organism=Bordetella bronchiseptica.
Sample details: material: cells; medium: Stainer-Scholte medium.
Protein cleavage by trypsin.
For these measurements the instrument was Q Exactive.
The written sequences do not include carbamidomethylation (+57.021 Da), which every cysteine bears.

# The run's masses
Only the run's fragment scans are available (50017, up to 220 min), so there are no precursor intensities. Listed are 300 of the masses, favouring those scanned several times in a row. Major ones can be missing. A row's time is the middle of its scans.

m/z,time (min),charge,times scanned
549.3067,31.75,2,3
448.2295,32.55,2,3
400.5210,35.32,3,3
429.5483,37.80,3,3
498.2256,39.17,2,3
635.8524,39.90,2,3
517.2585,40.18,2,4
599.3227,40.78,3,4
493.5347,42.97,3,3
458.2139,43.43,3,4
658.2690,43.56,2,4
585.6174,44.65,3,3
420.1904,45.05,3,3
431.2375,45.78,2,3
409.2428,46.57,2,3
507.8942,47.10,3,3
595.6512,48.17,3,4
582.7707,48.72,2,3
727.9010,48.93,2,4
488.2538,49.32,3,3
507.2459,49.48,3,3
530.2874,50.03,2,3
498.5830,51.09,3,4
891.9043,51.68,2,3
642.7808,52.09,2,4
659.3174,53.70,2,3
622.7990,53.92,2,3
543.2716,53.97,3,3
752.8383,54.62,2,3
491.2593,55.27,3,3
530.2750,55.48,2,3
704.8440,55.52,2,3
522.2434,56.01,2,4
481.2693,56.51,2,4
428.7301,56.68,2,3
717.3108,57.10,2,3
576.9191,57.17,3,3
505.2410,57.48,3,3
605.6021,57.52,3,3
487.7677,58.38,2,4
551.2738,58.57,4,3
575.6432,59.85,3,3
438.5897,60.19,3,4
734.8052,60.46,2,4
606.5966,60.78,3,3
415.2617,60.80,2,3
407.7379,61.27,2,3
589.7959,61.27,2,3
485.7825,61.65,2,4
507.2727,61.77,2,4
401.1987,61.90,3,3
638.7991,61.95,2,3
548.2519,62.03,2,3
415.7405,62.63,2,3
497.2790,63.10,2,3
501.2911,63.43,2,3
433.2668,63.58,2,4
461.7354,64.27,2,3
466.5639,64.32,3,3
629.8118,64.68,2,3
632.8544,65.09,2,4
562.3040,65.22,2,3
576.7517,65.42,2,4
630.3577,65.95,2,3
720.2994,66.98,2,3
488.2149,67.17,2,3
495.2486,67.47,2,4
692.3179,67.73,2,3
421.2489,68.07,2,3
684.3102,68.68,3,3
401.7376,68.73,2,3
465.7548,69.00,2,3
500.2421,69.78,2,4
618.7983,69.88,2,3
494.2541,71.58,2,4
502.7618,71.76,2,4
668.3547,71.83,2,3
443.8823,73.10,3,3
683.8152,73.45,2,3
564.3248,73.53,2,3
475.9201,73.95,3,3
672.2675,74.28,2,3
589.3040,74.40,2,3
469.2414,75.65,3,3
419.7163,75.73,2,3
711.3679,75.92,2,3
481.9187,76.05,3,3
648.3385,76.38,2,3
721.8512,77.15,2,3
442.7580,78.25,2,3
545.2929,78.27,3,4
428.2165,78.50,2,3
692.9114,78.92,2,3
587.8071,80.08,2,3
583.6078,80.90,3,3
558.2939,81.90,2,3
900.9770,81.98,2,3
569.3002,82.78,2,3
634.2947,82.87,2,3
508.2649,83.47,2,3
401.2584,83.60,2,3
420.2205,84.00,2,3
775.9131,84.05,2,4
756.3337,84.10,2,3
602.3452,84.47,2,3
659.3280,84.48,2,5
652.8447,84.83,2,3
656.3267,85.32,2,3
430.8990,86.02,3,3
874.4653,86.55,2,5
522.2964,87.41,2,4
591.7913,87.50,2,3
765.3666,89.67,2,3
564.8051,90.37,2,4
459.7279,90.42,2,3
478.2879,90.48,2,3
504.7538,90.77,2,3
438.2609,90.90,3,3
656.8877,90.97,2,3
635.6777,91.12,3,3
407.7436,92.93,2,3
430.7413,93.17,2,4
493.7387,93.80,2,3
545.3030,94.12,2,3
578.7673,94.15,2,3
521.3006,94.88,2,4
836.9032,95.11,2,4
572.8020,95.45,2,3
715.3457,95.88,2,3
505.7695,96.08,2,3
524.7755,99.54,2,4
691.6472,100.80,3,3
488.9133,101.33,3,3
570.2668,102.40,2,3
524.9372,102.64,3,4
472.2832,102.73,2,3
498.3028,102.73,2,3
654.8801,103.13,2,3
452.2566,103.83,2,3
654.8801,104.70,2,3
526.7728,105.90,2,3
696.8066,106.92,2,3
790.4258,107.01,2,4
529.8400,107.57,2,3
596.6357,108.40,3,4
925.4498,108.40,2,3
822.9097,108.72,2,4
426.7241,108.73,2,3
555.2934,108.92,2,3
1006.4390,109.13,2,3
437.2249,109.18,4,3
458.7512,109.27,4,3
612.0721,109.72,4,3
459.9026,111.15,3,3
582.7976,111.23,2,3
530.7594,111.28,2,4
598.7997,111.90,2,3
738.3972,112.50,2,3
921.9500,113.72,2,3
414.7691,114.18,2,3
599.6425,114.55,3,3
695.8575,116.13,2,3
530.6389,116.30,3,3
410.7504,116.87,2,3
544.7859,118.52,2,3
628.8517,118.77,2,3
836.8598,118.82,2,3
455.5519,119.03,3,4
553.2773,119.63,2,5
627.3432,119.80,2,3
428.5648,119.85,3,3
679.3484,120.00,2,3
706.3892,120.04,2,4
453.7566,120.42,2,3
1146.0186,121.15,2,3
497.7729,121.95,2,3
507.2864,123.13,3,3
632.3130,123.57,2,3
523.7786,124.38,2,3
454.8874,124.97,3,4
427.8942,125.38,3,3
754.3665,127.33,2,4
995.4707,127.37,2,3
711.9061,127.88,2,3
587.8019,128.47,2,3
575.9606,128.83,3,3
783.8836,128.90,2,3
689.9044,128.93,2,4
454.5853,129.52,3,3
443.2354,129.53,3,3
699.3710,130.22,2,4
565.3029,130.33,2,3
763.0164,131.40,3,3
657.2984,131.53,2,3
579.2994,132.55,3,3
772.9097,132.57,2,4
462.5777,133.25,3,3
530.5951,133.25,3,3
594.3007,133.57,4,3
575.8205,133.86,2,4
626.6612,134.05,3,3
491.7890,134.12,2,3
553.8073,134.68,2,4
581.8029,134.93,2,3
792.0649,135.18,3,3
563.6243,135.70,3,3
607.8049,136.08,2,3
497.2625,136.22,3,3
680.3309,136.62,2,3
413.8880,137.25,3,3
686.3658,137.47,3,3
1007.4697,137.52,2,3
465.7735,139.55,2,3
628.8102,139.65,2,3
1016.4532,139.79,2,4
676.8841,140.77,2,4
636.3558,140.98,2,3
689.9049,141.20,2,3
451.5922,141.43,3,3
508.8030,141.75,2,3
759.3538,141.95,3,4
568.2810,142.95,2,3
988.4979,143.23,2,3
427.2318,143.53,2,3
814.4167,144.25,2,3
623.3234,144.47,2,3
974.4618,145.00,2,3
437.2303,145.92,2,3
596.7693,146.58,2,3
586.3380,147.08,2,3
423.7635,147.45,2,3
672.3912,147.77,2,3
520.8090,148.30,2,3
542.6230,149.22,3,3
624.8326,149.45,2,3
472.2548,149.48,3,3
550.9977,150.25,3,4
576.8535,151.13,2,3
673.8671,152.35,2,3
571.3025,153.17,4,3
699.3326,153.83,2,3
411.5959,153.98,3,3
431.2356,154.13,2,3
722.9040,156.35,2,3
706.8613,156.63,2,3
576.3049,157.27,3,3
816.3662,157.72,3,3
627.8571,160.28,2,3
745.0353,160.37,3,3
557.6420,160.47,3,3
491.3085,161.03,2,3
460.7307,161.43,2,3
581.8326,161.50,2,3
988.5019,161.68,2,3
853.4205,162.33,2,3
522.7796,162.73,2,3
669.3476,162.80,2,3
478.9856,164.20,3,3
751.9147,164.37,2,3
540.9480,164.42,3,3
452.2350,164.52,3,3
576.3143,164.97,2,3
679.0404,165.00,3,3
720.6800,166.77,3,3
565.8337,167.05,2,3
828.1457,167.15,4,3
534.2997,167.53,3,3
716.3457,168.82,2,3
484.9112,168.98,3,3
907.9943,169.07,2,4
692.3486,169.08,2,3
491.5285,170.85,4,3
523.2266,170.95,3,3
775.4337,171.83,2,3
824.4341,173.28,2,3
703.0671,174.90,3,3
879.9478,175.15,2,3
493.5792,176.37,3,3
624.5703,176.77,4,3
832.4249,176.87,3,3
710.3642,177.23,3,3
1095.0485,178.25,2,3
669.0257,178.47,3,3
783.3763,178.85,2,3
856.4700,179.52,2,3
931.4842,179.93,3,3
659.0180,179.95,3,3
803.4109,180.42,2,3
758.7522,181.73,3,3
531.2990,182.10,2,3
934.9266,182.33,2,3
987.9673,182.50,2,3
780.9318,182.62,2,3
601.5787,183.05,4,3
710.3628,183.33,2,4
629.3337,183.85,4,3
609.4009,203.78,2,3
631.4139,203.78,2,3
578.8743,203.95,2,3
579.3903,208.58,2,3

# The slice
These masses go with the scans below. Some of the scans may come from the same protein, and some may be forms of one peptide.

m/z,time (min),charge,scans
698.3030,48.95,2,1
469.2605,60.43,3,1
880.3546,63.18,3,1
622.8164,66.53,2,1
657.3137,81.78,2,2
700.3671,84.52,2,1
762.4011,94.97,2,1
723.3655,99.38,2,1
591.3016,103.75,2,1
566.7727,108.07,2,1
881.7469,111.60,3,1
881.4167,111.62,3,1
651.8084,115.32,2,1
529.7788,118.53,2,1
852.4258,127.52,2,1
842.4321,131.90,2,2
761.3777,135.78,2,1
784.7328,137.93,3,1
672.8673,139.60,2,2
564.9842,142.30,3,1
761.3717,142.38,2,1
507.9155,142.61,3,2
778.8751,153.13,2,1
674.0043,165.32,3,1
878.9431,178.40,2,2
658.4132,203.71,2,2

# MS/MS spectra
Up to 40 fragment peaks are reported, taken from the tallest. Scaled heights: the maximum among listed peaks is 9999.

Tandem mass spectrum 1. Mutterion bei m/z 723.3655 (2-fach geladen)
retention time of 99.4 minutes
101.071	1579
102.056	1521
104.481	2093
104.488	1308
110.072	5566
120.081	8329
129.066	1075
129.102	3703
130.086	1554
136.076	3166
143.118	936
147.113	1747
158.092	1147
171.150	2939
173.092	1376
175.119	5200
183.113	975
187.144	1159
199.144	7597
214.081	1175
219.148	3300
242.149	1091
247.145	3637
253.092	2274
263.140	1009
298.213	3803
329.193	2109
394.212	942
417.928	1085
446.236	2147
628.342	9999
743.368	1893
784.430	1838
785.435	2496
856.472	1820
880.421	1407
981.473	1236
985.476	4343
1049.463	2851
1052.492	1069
Matches: {"VFFATHDPTTPGR": "99%"}
Protein: Peptide methionine sulfoxide reductase MsrA (msrA, A0ABR4RHU4)
Matched peaks: 175.119 -> y1; 329.193 -> y3; 628.342 -> y6; 743.368 -> y7; 880.421 -> y8; 981.473 -> y9; 247.145 -> b2; 394.212 -> b3; 158.092 -> y1-NH3; 219.148 -> a2; 173.092 -> internal AT; 253.092 -> internal HD; 110.072 -> imm(H); 120.081 -> imm(F)

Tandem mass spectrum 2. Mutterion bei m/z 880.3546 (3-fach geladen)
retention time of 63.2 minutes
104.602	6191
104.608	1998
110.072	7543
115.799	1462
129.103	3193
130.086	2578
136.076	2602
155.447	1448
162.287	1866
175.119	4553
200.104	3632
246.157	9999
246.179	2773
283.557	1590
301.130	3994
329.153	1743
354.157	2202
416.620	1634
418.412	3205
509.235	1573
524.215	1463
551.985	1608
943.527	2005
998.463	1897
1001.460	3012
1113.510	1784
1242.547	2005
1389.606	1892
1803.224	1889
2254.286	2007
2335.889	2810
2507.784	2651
Matches: no confident match

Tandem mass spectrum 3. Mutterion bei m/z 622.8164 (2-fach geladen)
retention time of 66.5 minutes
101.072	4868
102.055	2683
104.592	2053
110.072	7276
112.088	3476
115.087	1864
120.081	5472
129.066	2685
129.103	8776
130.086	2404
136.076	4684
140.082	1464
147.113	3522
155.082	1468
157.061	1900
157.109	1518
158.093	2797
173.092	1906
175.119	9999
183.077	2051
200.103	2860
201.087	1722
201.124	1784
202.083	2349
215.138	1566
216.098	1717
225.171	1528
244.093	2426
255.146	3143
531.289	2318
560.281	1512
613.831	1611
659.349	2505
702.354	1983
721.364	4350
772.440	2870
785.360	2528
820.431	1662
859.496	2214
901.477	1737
Matches: {"AQTLEAAAEANR": "90%"}
Protein: Acyl-CoA dehydrogenase, C-terminal domain protein (L490_3262, A0ABR4RIP3)
Matched peaks: 175.119 -> y1; 560.281 -> y5; 702.354 -> y7; 200.103 -> b2; 157.109 -> y1-H2O; 158.093 -> y1-NH3; 183.077 -> b2-NH3; 101.072 -> imm(Q); 102.055 -> imm(E); 112.088 -> imm(R-NH3)

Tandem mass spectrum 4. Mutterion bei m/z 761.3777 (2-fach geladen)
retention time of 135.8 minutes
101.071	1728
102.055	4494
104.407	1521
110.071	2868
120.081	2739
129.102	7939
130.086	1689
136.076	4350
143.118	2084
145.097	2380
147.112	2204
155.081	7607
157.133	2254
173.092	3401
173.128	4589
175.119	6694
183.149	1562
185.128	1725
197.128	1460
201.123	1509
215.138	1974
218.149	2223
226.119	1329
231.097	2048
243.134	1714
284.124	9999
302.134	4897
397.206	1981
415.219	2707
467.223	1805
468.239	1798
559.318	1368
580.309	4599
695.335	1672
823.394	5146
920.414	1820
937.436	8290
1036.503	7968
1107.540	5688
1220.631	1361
Matches: {"ATELAVNGADIYER": "99%"}
Protein: Replication-associated recombination protein A (L490_3696, A0ABR4RMS1)
Matched peaks: 175.119 -> y1; 467.223 -> y3; 580.309 -> y4; 695.335 -> y5; 823.394 -> y7; 937.436 -> y8; 1036.503 -> y9; 1107.540 -> y10; 1220.631 -> y11; 173.092 -> b2; 302.134 -> b3; 415.219 -> b4; 920.414 -> y8-NH3; 155.081 -> b2-H2O; 284.124 -> b3-H2O; 397.206 -> b4-H2O; 145.097 -> a2; 157.133 -> internal LA-CO; 185.128 -> internal LA; 215.138 -> internal EL-CO; 231.097 -> internal TE; 243.134 -> internal EL; 102.055 -> imm(E); 136.076 -> imm(Y)

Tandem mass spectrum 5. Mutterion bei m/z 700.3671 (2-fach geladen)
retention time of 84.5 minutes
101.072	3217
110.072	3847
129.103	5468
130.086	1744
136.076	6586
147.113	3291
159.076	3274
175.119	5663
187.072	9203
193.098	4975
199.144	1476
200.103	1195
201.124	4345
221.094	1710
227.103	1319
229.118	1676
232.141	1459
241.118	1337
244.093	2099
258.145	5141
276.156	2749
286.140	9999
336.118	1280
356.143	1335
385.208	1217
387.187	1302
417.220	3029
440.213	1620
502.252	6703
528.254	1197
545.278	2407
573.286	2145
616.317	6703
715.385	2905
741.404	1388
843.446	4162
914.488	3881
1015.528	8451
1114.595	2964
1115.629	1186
Matches: {"DAVVTAQVAQGQGR": "99%"}
Protein: Replication-associated recombination protein A (L490_3696, A0ABR4RMS1)
Matched peaks: 175.119 -> y1; 232.141 -> y2; 417.220 -> y4; 545.278 -> y5; 616.317 -> y6; 715.385 -> y7; 843.446 -> y8; 914.488 -> y9; 1015.528 -> y10; 1114.595 -> y11; 187.072 -> b2; 286.140 -> b3; 385.208 -> b4; 528.254 -> y5-NH3; 159.076 -> a2; 258.145 -> a3; 199.144 -> internal VV; 200.103 -> internal AQ; 201.124 -> internal VT; 101.072 -> imm(Q)

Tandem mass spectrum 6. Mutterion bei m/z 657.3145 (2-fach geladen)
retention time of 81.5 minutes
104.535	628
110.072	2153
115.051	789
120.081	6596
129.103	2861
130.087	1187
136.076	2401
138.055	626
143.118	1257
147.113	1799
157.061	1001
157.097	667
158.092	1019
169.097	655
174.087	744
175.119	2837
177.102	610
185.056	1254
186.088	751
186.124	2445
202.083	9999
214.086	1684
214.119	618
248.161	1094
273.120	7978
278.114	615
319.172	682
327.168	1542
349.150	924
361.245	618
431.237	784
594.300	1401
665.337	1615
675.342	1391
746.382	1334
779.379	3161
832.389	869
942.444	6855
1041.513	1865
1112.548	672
Matches: {"SNAVYNAYNAAR": "99%"}
Protein: Replication-associated recombination protein A (L490_3696, A0ABR4RMS1)
Matched peaks: 175.119 -> y1; 431.237 -> y4; 594.300 -> y5; 665.337 -> y6; 779.379 -> y7; 942.444 -> y8; 1041.513 -> y9; 1112.548 -> y10; 202.083 -> b2; 273.120 -> b3; 158.092 -> y1-NH3; 185.056 -> b2-NH3; 174.087 -> a2; 186.088 -> internal NA; 278.114 -> internal YN; 349.150 -> internal YNA; 136.076 -> imm(Y)

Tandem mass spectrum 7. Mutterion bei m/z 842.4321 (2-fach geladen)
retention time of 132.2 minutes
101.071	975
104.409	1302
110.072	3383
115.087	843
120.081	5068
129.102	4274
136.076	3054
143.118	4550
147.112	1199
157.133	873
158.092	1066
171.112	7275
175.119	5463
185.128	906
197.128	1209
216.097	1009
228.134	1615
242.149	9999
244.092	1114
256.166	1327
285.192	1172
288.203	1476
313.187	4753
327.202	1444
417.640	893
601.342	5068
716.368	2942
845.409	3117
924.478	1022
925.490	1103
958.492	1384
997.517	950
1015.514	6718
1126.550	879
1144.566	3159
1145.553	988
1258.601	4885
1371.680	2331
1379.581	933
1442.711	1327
Matches: {"AVAALNEGLEDGQQIR": "99%"}
Protein: Replication-associated recombination protein A (L490_3696, A0ABR4RMS1)
Matched peaks: 175.119 -> y1; 288.203 -> y2; 601.342 -> y5; 716.368 -> y6; 845.409 -> y7; 958.492 -> y8; 1015.514 -> y9; 1144.566 -> y10; 1258.601 -> y11; 1371.680 -> y12; 1442.711 -> y13; 171.112 -> b2; 242.149 -> b3; 313.187 -> b4; 158.092 -> y1-NH3; 1126.550 -> y10-H2O; 143.118 -> a2; 285.192 -> a4; 157.133 -> internal AL-CO; 185.128 -> internal AL; 216.097 -> internal NE-CO; 228.134 -> internal LN; 244.092 -> internal NE; 256.166 -> internal AAL; 101.071 -> imm(Q)

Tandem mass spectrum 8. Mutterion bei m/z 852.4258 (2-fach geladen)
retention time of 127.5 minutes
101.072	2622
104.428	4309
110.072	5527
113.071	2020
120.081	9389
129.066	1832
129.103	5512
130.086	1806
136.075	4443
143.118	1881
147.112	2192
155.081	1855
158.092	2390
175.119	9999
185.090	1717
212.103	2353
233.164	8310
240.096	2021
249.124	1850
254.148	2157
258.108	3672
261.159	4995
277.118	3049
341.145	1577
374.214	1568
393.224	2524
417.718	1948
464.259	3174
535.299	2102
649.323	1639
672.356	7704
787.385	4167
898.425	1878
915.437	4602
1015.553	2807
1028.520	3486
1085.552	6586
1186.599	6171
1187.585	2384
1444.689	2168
Matches: {"IFEQTGLQDHAAAFR": "99%"}
Protein: 6-hydroxynicotinate 3-monooxygenase (nicC, A0A0H3LKL4)
Matched peaks: 175.119 -> y1; 393.224 -> y3; 464.259 -> y4; 535.299 -> y5; 672.356 -> y6; 787.385 -> y7; 915.437 -> y8; 1028.520 -> y9; 1085.552 -> y10; 1186.599 -> y11; 261.159 -> b2; 158.092 -> y1-NH3; 898.425 -> y8-NH3; 649.323 -> y12-NH3²⁺; 233.164 -> a2; 240.096 -> internal EQ-H2O; 249.124 -> internal FE-CO; 258.108 -> internal EQ; 277.118 -> internal FE; 101.072 -> imm(Q); 110.072 -> imm(H); 120.081 -> imm(F)

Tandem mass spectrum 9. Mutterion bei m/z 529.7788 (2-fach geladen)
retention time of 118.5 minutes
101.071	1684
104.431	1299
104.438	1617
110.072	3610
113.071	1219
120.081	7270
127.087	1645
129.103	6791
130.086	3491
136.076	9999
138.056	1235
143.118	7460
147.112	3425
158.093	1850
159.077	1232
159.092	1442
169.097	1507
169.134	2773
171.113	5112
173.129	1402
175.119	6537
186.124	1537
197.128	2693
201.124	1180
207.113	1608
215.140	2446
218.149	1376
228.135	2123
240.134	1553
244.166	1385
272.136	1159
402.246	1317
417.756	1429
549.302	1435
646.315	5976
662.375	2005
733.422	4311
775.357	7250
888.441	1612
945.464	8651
Matches: {"IGIEDELNR": "99%"}
Protein: 6-hydroxynicotinate 3-monooxygenase (nicC, A0A0H3LKL4)
Matched peaks: 175.119 -> y1; 402.246 -> y3; 646.315 -> y5; 775.357 -> y6; 888.441 -> y7; 945.464 -> y8; 171.113 -> b2; 158.093 -> y1-NH3; 272.136 -> y2-NH3; 143.118 -> a2

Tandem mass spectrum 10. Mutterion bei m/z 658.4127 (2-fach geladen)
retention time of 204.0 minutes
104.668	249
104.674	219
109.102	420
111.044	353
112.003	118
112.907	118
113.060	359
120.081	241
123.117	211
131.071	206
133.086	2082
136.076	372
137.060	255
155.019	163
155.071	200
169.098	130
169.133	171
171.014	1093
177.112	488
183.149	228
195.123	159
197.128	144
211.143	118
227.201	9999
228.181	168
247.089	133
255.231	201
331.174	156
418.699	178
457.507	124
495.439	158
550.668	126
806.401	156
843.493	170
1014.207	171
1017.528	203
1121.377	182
Matches: unassigned

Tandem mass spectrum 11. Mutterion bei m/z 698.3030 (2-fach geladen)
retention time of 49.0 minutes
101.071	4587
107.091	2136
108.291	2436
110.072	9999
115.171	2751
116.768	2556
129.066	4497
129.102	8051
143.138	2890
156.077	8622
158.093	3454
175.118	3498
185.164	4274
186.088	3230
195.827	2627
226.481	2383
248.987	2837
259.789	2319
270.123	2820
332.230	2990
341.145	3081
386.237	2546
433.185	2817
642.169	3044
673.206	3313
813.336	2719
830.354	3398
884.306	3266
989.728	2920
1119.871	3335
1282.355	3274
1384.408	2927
Matches: no peptide assigned

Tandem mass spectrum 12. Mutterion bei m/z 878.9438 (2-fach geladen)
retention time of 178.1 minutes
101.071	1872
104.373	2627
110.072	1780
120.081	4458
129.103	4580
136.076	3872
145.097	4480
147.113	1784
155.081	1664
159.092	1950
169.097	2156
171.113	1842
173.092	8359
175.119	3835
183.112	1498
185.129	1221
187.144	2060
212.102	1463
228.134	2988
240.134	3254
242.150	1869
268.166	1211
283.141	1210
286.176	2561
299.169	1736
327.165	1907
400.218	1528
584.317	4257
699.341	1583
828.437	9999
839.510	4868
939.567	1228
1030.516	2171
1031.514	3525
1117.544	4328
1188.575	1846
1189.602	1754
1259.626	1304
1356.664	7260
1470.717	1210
Matches: no reliable match

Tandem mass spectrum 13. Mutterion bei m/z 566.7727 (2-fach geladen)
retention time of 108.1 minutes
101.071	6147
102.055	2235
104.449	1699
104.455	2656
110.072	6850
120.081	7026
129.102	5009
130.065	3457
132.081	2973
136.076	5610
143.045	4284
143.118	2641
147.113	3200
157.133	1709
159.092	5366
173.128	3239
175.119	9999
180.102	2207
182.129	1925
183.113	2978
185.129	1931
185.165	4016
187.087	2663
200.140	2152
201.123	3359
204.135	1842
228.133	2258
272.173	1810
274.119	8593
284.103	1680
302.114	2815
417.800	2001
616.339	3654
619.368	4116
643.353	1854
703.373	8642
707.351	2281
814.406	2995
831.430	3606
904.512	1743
Matches: {"DWQSGAELAR": "90%"}
Protein: 6-hydroxynicotinate 3-monooxygenase (nicC, A0A0H3LKL4)
Matched peaks: 175.119 -> y1; 616.339 -> y6; 703.373 -> y7; 831.430 -> y8; 302.114 -> b2; 814.406 -> y8-NH3; 284.103 -> b2-H2O; 274.119 -> a2; 101.071 -> imm(Q); 102.055 -> imm(E); 159.092 -> imm(W)

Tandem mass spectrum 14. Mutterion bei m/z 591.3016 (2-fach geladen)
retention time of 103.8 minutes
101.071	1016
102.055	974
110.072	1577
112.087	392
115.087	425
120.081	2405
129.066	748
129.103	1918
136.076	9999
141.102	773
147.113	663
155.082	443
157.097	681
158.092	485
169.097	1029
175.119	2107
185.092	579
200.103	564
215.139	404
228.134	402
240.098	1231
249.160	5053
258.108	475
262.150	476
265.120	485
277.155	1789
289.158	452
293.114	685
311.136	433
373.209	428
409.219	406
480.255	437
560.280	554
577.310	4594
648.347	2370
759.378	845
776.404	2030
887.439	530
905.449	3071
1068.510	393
Matches: {"LYEQAPAFSR": "99%"}
Protein: 6-hydroxynicotinate 3-monooxygenase (nicC, A0A0H3LKL4)
Matched peaks: 175.119 -> y1; 262.150 -> y2; 409.219 -> y3; 480.255 -> y4; 577.310 -> y5; 289.158 -> y5²⁺; 648.347 -> y6; 776.404 -> y7; 905.449 -> y8; 1068.510 -> y9; 277.155 -> b2; 158.092 -> y1-NH3; 560.280 -> y5-NH3; 759.378 -> y7-NH3; 887.439 -> y8-H2O; 249.160 -> a2; 141.102 -> internal AP-CO; 169.097 -> internal AP; 200.103 -> internal QA; 240.098 -> internal EQ-H2O; 258.108 -> internal EQ; 265.120 -> internal YE-CO; 293.114 -> internal YE; 101.071 -> imm(Q); 102.055 -> imm(E); 112.087 -> imm(R-NH3); 120.081 -> imm(F); 136.076 -> imm(Y)

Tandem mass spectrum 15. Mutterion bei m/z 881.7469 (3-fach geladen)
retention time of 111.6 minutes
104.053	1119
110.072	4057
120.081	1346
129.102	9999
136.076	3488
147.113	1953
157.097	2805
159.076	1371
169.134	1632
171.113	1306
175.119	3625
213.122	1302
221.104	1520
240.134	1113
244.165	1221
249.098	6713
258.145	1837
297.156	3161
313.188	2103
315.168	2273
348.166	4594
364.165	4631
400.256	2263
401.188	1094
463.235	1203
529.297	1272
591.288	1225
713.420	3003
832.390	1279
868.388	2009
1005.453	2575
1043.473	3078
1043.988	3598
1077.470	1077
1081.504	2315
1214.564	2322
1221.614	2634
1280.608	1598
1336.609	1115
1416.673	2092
Matches: {"GVTGIEPGYAGGHVEHPTYEQVCGK picked at isotope +1": "90%"}
Protein: Peptide methionine sulfoxide reductase MsrA (msrA, A0ABR4RHU4)
Matched peaks: 147.113 -> y1; 364.165 -> y3; 463.235 -> y4; 591.288 -> y5; 1081.504 -> y9; 1043.473 -> y19²⁺; 157.097 -> b2; 258.145 -> b3; 315.168 -> b4; 240.134 -> b3-H2O; 297.156 -> b4-H2O; 129.102 -> a2; 159.076 -> internal TG; 171.113 -> internal GI; 110.072 -> imm(H); 136.076 -> imm(Y)

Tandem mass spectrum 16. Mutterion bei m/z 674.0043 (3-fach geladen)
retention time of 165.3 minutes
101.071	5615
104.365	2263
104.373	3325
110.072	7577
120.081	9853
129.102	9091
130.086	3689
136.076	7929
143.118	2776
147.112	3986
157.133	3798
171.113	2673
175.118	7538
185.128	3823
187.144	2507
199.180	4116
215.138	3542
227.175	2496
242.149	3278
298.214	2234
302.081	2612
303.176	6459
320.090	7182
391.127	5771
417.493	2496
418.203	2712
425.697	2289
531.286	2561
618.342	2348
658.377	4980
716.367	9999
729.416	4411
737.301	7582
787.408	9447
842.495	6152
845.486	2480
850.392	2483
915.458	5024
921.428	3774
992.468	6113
Matches: {"HEPGCGVLAALQAGQIDAGR": "99%"}
Protein: Small ribosomal subunit biogenesis GTPase RsgA (rsgA, P67679)
Matched peaks: 175.118 -> y1; 303.176 -> y3; 418.203 -> y4; 531.286 -> y5; 716.367 -> y7; 787.408 -> y8; 915.458 -> y9; 737.301 -> b7; 850.392 -> b8; 425.697 -> b8²⁺; 921.428 -> b9; 992.468 -> b10; 101.071 -> imm(Q); 110.072 -> imm(H)

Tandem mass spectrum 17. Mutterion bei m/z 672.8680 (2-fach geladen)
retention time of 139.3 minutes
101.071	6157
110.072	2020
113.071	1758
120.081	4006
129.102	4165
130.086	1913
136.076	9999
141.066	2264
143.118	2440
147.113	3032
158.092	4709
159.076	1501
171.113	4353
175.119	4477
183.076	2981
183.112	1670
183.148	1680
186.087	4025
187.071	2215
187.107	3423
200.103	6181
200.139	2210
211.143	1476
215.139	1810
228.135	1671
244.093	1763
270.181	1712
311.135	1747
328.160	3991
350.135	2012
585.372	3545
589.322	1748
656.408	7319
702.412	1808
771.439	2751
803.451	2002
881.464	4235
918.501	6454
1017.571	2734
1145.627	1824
Matches: {"AQQVFDAPIVTR": "99%"}
Protein: Peptide methionine sulfoxide reductase MsrA (msrA, A0ABR4RHU4)
Matched peaks: 175.119 -> y1; 585.372 -> y5; 656.408 -> y6; 771.439 -> y7; 918.501 -> y8; 1017.571 -> y9; 1145.627 -> y10; 200.103 -> b2; 328.160 -> b3; 158.092 -> y1-NH3; 183.076 -> b2-NH3; 311.135 -> b3-NH3; 159.076 -> internal DA-CO; 183.148 -> internal PI-CO; 187.071 -> internal DA; 200.139 -> internal QV-CO; 211.143 -> internal PI; 228.135 -> internal QV; 101.071 -> imm(Q); 120.081 -> imm(F)

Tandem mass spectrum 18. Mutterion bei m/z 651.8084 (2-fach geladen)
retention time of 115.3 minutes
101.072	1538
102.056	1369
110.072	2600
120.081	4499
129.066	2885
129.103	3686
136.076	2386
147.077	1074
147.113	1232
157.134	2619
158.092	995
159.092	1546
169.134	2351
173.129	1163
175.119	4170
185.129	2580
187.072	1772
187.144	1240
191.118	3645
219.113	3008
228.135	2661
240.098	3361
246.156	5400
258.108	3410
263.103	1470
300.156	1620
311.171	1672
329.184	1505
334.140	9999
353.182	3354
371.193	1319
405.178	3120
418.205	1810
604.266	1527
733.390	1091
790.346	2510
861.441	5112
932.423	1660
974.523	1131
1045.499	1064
Matches: {"EQLAAWADGDAR": "99%"}
Protein: Replication-associated recombination protein A (L490_3696, A0ABR4RMS1)
Matched peaks: 175.119 -> y1; 246.156 -> y2; 418.205 -> y4; 604.266 -> y6; 790.346 -> y7; 932.423 -> y9; 1045.499 -> y10; 258.108 -> b2; 371.193 -> b3; 158.092 -> y1-NH3; 240.098 -> b2-H2O; 353.182 -> b3-H2O; 102.056 -> a1; 101.072 -> imm(Q); 159.092 -> imm(W)

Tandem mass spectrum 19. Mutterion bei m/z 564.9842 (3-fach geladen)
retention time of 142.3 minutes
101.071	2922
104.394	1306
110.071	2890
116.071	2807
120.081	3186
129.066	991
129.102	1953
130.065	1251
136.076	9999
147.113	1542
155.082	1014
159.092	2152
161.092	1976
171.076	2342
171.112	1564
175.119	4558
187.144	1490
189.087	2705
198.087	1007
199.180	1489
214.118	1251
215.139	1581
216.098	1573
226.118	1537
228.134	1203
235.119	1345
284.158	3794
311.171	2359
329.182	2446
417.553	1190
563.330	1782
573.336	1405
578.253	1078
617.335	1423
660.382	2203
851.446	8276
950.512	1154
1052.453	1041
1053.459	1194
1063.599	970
Matches: {"STLLNTLVPHAQAATR": "90%"}
Protein: Small ribosomal subunit biogenesis GTPase RsgA (rsgA, P67679)
Matched peaks: 175.119 -> y1; 617.335 -> y6; 851.446 -> y8; 950.512 -> y9; 1063.599 -> y10; 189.087 -> b2; 171.076 -> b2-H2O; 284.158 -> b3-H2O; 161.092 -> a2; 311.171 -> internal LNT-H2O; 329.182 -> internal LNT; 101.071 -> imm(Q); 110.071 -> imm(H)

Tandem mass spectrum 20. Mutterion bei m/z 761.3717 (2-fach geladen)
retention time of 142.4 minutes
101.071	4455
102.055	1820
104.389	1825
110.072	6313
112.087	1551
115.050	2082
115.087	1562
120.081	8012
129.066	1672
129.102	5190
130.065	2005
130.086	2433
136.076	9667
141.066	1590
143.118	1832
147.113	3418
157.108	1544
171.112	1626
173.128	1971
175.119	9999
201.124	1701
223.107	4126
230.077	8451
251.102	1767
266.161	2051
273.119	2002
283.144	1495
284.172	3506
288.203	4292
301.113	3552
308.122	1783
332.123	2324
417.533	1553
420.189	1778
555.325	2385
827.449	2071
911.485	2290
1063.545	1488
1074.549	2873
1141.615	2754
Matches: {"GGDAFYDQISALHK": "99%"}
Protein: Replication-associated recombination protein A (L490_3696, A0ABR4RMS1)
Matched peaks: 147.113 -> y1; 284.172 -> y2; 555.325 -> y5; 911.485 -> y8; 1074.549 -> y9; 115.050 -> b2; 230.077 -> b3; 301.113 -> b4; 129.102 -> y1-H2O; 130.086 -> y1-NH3; 266.161 -> y2-H2O; 273.119 -> a4; 173.128 -> internal IS-CO; 201.124 -> internal IS; 101.071 -> imm(Q); 110.072 -> imm(H); 120.081 -> imm(F); 136.076 -> imm(Y)

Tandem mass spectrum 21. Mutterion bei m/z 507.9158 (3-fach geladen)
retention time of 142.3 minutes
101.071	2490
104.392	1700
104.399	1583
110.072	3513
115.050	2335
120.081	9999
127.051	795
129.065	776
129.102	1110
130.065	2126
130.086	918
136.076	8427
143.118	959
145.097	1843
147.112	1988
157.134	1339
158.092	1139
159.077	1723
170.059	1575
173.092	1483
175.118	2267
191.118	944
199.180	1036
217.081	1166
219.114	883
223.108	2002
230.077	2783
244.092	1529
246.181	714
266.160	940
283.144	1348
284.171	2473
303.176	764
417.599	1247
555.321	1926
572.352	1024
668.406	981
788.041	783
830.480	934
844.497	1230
The same neutral mass as scan 20, in a different charge state and at about the same time. Recurring here: scan 20's b2, b3, y1, y2 and y5.
Matches: {"GGDAFYDQISALHK": "90%"}
Protein: Replication-associated recombination protein A (L490_3696, A0ABR4RMS1)
Matched peaks: 147.112 -> y1; 284.171 -> y2; 555.321 -> y5; 668.406 -> y6; 115.050 -> b2; 230.077 -> b3; 129.102 -> y1-H2O; 130.086 -> y1-NH3; 266.160 -> y2-H2O; 159.077 -> internal SA; 191.118 -> internal AF-CO; 219.114 -> internal AF; 244.092 -> internal DQ; 101.071 -> imm(Q); 110.072 -> imm(H); 120.081 -> imm(F); 136.076 -> imm(Y)

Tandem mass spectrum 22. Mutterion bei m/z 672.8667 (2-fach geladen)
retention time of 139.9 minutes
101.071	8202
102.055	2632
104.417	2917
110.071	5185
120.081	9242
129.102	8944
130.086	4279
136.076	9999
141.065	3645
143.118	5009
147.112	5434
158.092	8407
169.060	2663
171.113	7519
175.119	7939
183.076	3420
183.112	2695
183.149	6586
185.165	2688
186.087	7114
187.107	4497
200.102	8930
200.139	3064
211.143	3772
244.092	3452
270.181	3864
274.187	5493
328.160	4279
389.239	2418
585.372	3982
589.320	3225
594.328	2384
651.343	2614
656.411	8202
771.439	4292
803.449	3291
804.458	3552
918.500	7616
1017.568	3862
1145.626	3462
The same precursor as scan 17. Recurring here: scan 17's b3, y1, y5, y6, y7, y8, y9 and y10.
Matches: {"AQQVFDAPIVTR": "99%"}
Protein: Peptide methionine sulfoxide reductase MsrA (msrA, A0ABR4RHU4)
Matched peaks: 175.119 -> y1; 585.372 -> y5; 656.411 -> y6; 771.439 -> y7; 918.500 -> y8; 1017.568 -> y9; 1145.626 -> y10; 200.102 -> b2; 328.160 -> b3; 158.092 -> y1-NH3; 183.076 -> b2-NH3; 101.071 -> imm(Q); 120.081 -> imm(F)

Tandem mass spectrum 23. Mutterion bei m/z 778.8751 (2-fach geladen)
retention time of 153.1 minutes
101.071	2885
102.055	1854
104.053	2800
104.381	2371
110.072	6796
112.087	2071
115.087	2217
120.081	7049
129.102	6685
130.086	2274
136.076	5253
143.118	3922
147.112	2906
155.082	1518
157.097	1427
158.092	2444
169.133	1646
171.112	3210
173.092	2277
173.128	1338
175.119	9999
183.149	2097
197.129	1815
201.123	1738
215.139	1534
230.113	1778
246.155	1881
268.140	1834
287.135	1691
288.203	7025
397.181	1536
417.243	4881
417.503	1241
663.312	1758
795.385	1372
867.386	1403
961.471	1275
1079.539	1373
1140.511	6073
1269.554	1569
Matches: {"[Gln->pyro-Glu]-QREQAQAVMDELR": "99%"}
Protein: Peptide methionine sulfoxide reductase MsrA (msrA, A0ABR4RHU4)
Matched peaks: 175.119 -> y1; 288.203 -> y2; 417.243 -> y3; 663.312 -> y5; 961.471 -> y8; 268.140 -> b2; 397.181 -> b3; 1140.511 -> b10; 1269.554 -> b11; 158.092 -> y1-NH3; 101.071 -> imm(Q); 102.055 -> imm(E); 104.053 -> imm(M); 112.087 -> imm(R-NH3)

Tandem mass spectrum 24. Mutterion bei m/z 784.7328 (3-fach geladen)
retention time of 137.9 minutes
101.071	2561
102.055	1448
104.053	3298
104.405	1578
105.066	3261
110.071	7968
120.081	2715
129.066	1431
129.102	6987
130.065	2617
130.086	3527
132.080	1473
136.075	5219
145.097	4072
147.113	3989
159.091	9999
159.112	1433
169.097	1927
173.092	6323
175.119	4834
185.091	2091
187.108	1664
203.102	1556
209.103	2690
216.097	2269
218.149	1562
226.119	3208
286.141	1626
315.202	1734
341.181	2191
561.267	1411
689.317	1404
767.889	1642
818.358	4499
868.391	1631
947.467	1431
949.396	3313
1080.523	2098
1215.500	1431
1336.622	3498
Matches: unassigned

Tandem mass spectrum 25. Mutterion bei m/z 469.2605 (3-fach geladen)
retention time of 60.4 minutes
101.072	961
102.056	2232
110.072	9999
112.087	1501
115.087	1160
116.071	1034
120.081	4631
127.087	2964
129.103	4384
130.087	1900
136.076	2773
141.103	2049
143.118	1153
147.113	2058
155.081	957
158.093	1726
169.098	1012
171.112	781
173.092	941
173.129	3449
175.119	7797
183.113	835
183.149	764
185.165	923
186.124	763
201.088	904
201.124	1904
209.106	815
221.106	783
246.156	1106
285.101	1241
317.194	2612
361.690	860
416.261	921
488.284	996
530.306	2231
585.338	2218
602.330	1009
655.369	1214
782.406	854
Matches: {"PAHRPYVPLAER": "80%", "anything else": "20%"}
Protein: Replication-associated recombination protein A (L490_3696, A0ABR4RMS1), if the peptide is right
Matched peaks: 175.119 -> y1; 488.284 -> y4; 585.338 -> y5; 169.098 -> b2; 361.690 -> b6²⁺; 158.093 -> y1-NH3; 141.103 -> a2; 102.056 -> imm(E); 110.072 -> imm(H); 112.087 -> imm(R-NH3); 136.076 -> imm(Y)

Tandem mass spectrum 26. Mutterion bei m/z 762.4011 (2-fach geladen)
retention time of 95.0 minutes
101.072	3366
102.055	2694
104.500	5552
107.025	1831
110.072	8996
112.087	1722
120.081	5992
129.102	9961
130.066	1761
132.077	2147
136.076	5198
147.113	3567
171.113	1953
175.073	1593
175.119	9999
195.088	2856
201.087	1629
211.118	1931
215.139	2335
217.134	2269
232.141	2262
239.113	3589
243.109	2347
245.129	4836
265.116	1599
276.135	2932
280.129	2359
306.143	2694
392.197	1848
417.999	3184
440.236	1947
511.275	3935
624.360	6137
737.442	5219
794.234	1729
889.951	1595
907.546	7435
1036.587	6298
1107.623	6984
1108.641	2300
Matches: {"SSNQAEGLIIAAHGR": "99%"}
Protein: Small ribosomal subunit biogenesis GTPase RsgA (rsgA, P67679)
Matched peaks: 175.119 -> y1; 232.141 -> y2; 440.236 -> y4; 511.275 -> y5; 624.360 -> y6; 737.442 -> y7; 907.546 -> y9; 1036.587 -> y10; 1107.623 -> y11; 175.073 -> b2; 171.113 -> internal GL; 195.088 -> internal HG; 201.087 -> internal AE; 243.109 -> internal NQ; 101.072 -> imm(Q); 102.055 -> imm(E); 110.072 -> imm(H); 112.087 -> imm(R-NH3)

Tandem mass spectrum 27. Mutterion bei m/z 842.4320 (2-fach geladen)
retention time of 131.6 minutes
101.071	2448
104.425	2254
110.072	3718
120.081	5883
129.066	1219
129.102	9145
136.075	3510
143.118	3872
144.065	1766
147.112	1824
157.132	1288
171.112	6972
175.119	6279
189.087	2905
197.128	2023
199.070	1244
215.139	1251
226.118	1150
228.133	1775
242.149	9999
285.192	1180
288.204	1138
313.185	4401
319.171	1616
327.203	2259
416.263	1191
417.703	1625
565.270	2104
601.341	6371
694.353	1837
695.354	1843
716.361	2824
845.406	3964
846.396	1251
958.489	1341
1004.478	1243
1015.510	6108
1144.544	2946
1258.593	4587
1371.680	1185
Same precursor as scan 7. Shared peaks include scan 7's y5, y6, y7, y8, y9, y10, y11 and y12.
Matches: {"AVAALNEGLEDGQQIR": "90%"}
Protein: Replication-associated recombination protein A (L490_3696, A0ABR4RMS1)
Matched peaks: 175.119 -> y1; 288.204 -> y2; 416.263 -> y3; 601.341 -> y5; 716.361 -> y6; 845.406 -> y7; 958.489 -> y8; 1015.510 -> y9; 1144.544 -> y10; 1258.593 -> y11; 1371.680 -> y12; 171.112 -> b2; 242.149 -> b3; 313.185 -> b4; 143.118 -> a2; 285.192 -> a4; 228.133 -> internal LN; 101.071 -> imm(Q)

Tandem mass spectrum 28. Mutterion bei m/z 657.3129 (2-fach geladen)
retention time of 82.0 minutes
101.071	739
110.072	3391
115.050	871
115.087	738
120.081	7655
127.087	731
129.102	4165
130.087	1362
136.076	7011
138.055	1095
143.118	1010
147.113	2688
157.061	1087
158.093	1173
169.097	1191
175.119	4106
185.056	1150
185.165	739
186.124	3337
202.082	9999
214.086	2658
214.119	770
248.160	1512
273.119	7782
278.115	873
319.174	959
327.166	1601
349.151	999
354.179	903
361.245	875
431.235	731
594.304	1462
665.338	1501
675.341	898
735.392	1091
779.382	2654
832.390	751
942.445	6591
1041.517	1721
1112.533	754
Same precursor as scan 6. Shared peaks include that scan's b3, y1, y4, y5, y6, y7, y8 and y9.
Matches: {"SNAVYNAYNAAR": "99%"}
Protein: Replication-associated recombination protein A (L490_3696, A0ABR4RMS1)
Matched peaks: 175.119 -> y1; 431.235 -> y4; 594.304 -> y5; 665.338 -> y6; 779.382 -> y7; 942.445 -> y8; 1041.517 -> y9; 202.082 -> b2; 273.119 -> b3; 158.093 -> y1-NH3; 185.056 -> b2-NH3; 354.179 -> b4-H2O; 278.115 -> internal YN; 349.151 -> internal YNA; 136.076 -> imm(Y)

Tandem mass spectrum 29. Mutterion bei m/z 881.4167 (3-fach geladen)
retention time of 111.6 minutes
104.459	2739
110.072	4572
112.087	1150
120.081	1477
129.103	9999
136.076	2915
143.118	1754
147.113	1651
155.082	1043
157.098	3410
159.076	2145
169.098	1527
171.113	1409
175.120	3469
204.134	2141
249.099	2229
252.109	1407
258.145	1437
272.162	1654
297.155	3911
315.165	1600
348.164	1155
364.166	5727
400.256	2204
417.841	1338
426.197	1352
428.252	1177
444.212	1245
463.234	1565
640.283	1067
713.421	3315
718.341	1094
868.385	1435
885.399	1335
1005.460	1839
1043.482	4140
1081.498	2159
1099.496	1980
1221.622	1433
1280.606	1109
Matches: {"GVTGIEPGYAGGHVEHPTYEQVCGK": "90%"}
Protein: Peptide methionine sulfoxide reductase MsrA (msrA, A0ABR4RHU4)
Matched peaks: 147.113 -> y1; 204.134 -> y2; 364.166 -> y3; 463.234 -> y4; 1081.498 -> y9; 1043.482 -> y19²⁺; 157.098 -> b2; 258.145 -> b3; 315.165 -> b4; 428.252 -> b5; 1099.496 -> y20-NH3²⁺; 297.155 -> b4-H2O; 129.103 -> a2; 400.256 -> a5; 143.118 -> internal GI-CO; 155.082 -> internal PG; 159.076 -> internal TG; 171.113 -> internal GI; 252.109 -> internal GGH; 272.162 -> internal TGI; 718.341 -> internal PTYEQV; 110.072 -> imm(H); 136.076 -> imm(Y)

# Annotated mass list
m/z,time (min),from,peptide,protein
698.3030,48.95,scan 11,no label,-
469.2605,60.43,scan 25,PAHRPYVPLAER (uncertain),"Replication-associated recombination protein A (A0ABR4RMS1), if the peptide is right"
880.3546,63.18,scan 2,no label,-
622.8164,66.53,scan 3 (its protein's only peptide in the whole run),AQTLEAAAEANR,"Acyl-CoA dehydrogenase, C-terminal domain protein (A0ABR4RIP3) (rests on one peptide)"
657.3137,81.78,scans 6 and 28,SNAVYNAYNAAR,Replication-associated recombination protein A (A0ABR4RMS1)
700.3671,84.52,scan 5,DAVVTAQVAQGQGR,Replication-associated recombination protein A (A0ABR4RMS1)
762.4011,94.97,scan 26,SSNQAEGLIIAAHGR,rsgA
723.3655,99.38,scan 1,VFFATHDPTTPGR,msrA
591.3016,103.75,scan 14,LYEQAPAFSR,nicC
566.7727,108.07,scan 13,DWQSGAELAR,nicC
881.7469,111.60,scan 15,GVTGIEPGYAGGHVEHPTYEQVCGK picked at isotope +1,msrA
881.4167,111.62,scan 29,GVTGIEPGYAGGHVEHPTYEQVCGK,msrA
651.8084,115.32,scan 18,EQLAAWADGDAR,Replication-associated recombination protein A (A0ABR4RMS1)
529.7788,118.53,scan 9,IGIEDELNR,nicC
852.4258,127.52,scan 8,IFEQTGLQDHAAAFR,nicC
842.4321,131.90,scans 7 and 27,AVAALNEGLEDGQQIR,Replication-associated recombination protein A (A0ABR4RMS1)
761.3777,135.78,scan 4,ATELAVNGADIYER,Replication-associated recombination protein A (A0ABR4RMS1)
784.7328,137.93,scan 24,no label,-
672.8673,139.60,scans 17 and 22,AQQVFDAPIVTR,msrA
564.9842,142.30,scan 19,STLLNTLVPHAQAATR,rsgA
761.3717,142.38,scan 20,GGDAFYDQISALHK,Replication-associated recombination protein A (A0ABR4RMS1)
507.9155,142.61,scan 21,GGDAFYDQISALHK,Replication-associated recombination protein A (A0ABR4RMS1)
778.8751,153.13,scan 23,[Gln->pyro-Glu]-QREQAQAVMDELR,msrA
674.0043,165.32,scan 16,HEPGCGVLAALQAGQIDAGR,rsgA
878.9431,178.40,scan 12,no label,-
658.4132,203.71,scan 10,no label,-

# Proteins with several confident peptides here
- Scans 1, 15, 17, 22, 23 and 29: 4 peptides of Peptide methionine sulfoxide reductase MsrA (msrA, A0ABR4RHU4). These scans cover residues 33-57, 82-94 and 114-138 of its 186 residues.
- Scans 4, 5, 6, 7, 18, 20, 21, 27 and 28: 6 peptides of Replication-associated recombination protein A (L490_3696, A0ABR4RMS1). These scans cover residues 108-121, 192-207, 214-225, 265-278, 324-337 and 360-371 of its 459 residues. Scan 25 may belong here too.
- Scans 8, 9, 13 and 14: 4 peptides of 6-hydroxynicotinate 3-monooxygenase (nicC, A0A0H3LKL4). These scans cover residues 32-41, 59-67, 79-88 and 319-333 of its 383 residues.
- Scans 16, 19 and 26: 3 peptides of Small ribosomal subunit biogenesis GTPase RsgA (rsgA, P67679). These scans cover residues 2-16, 179-194 and 264-283 of its 300 residues.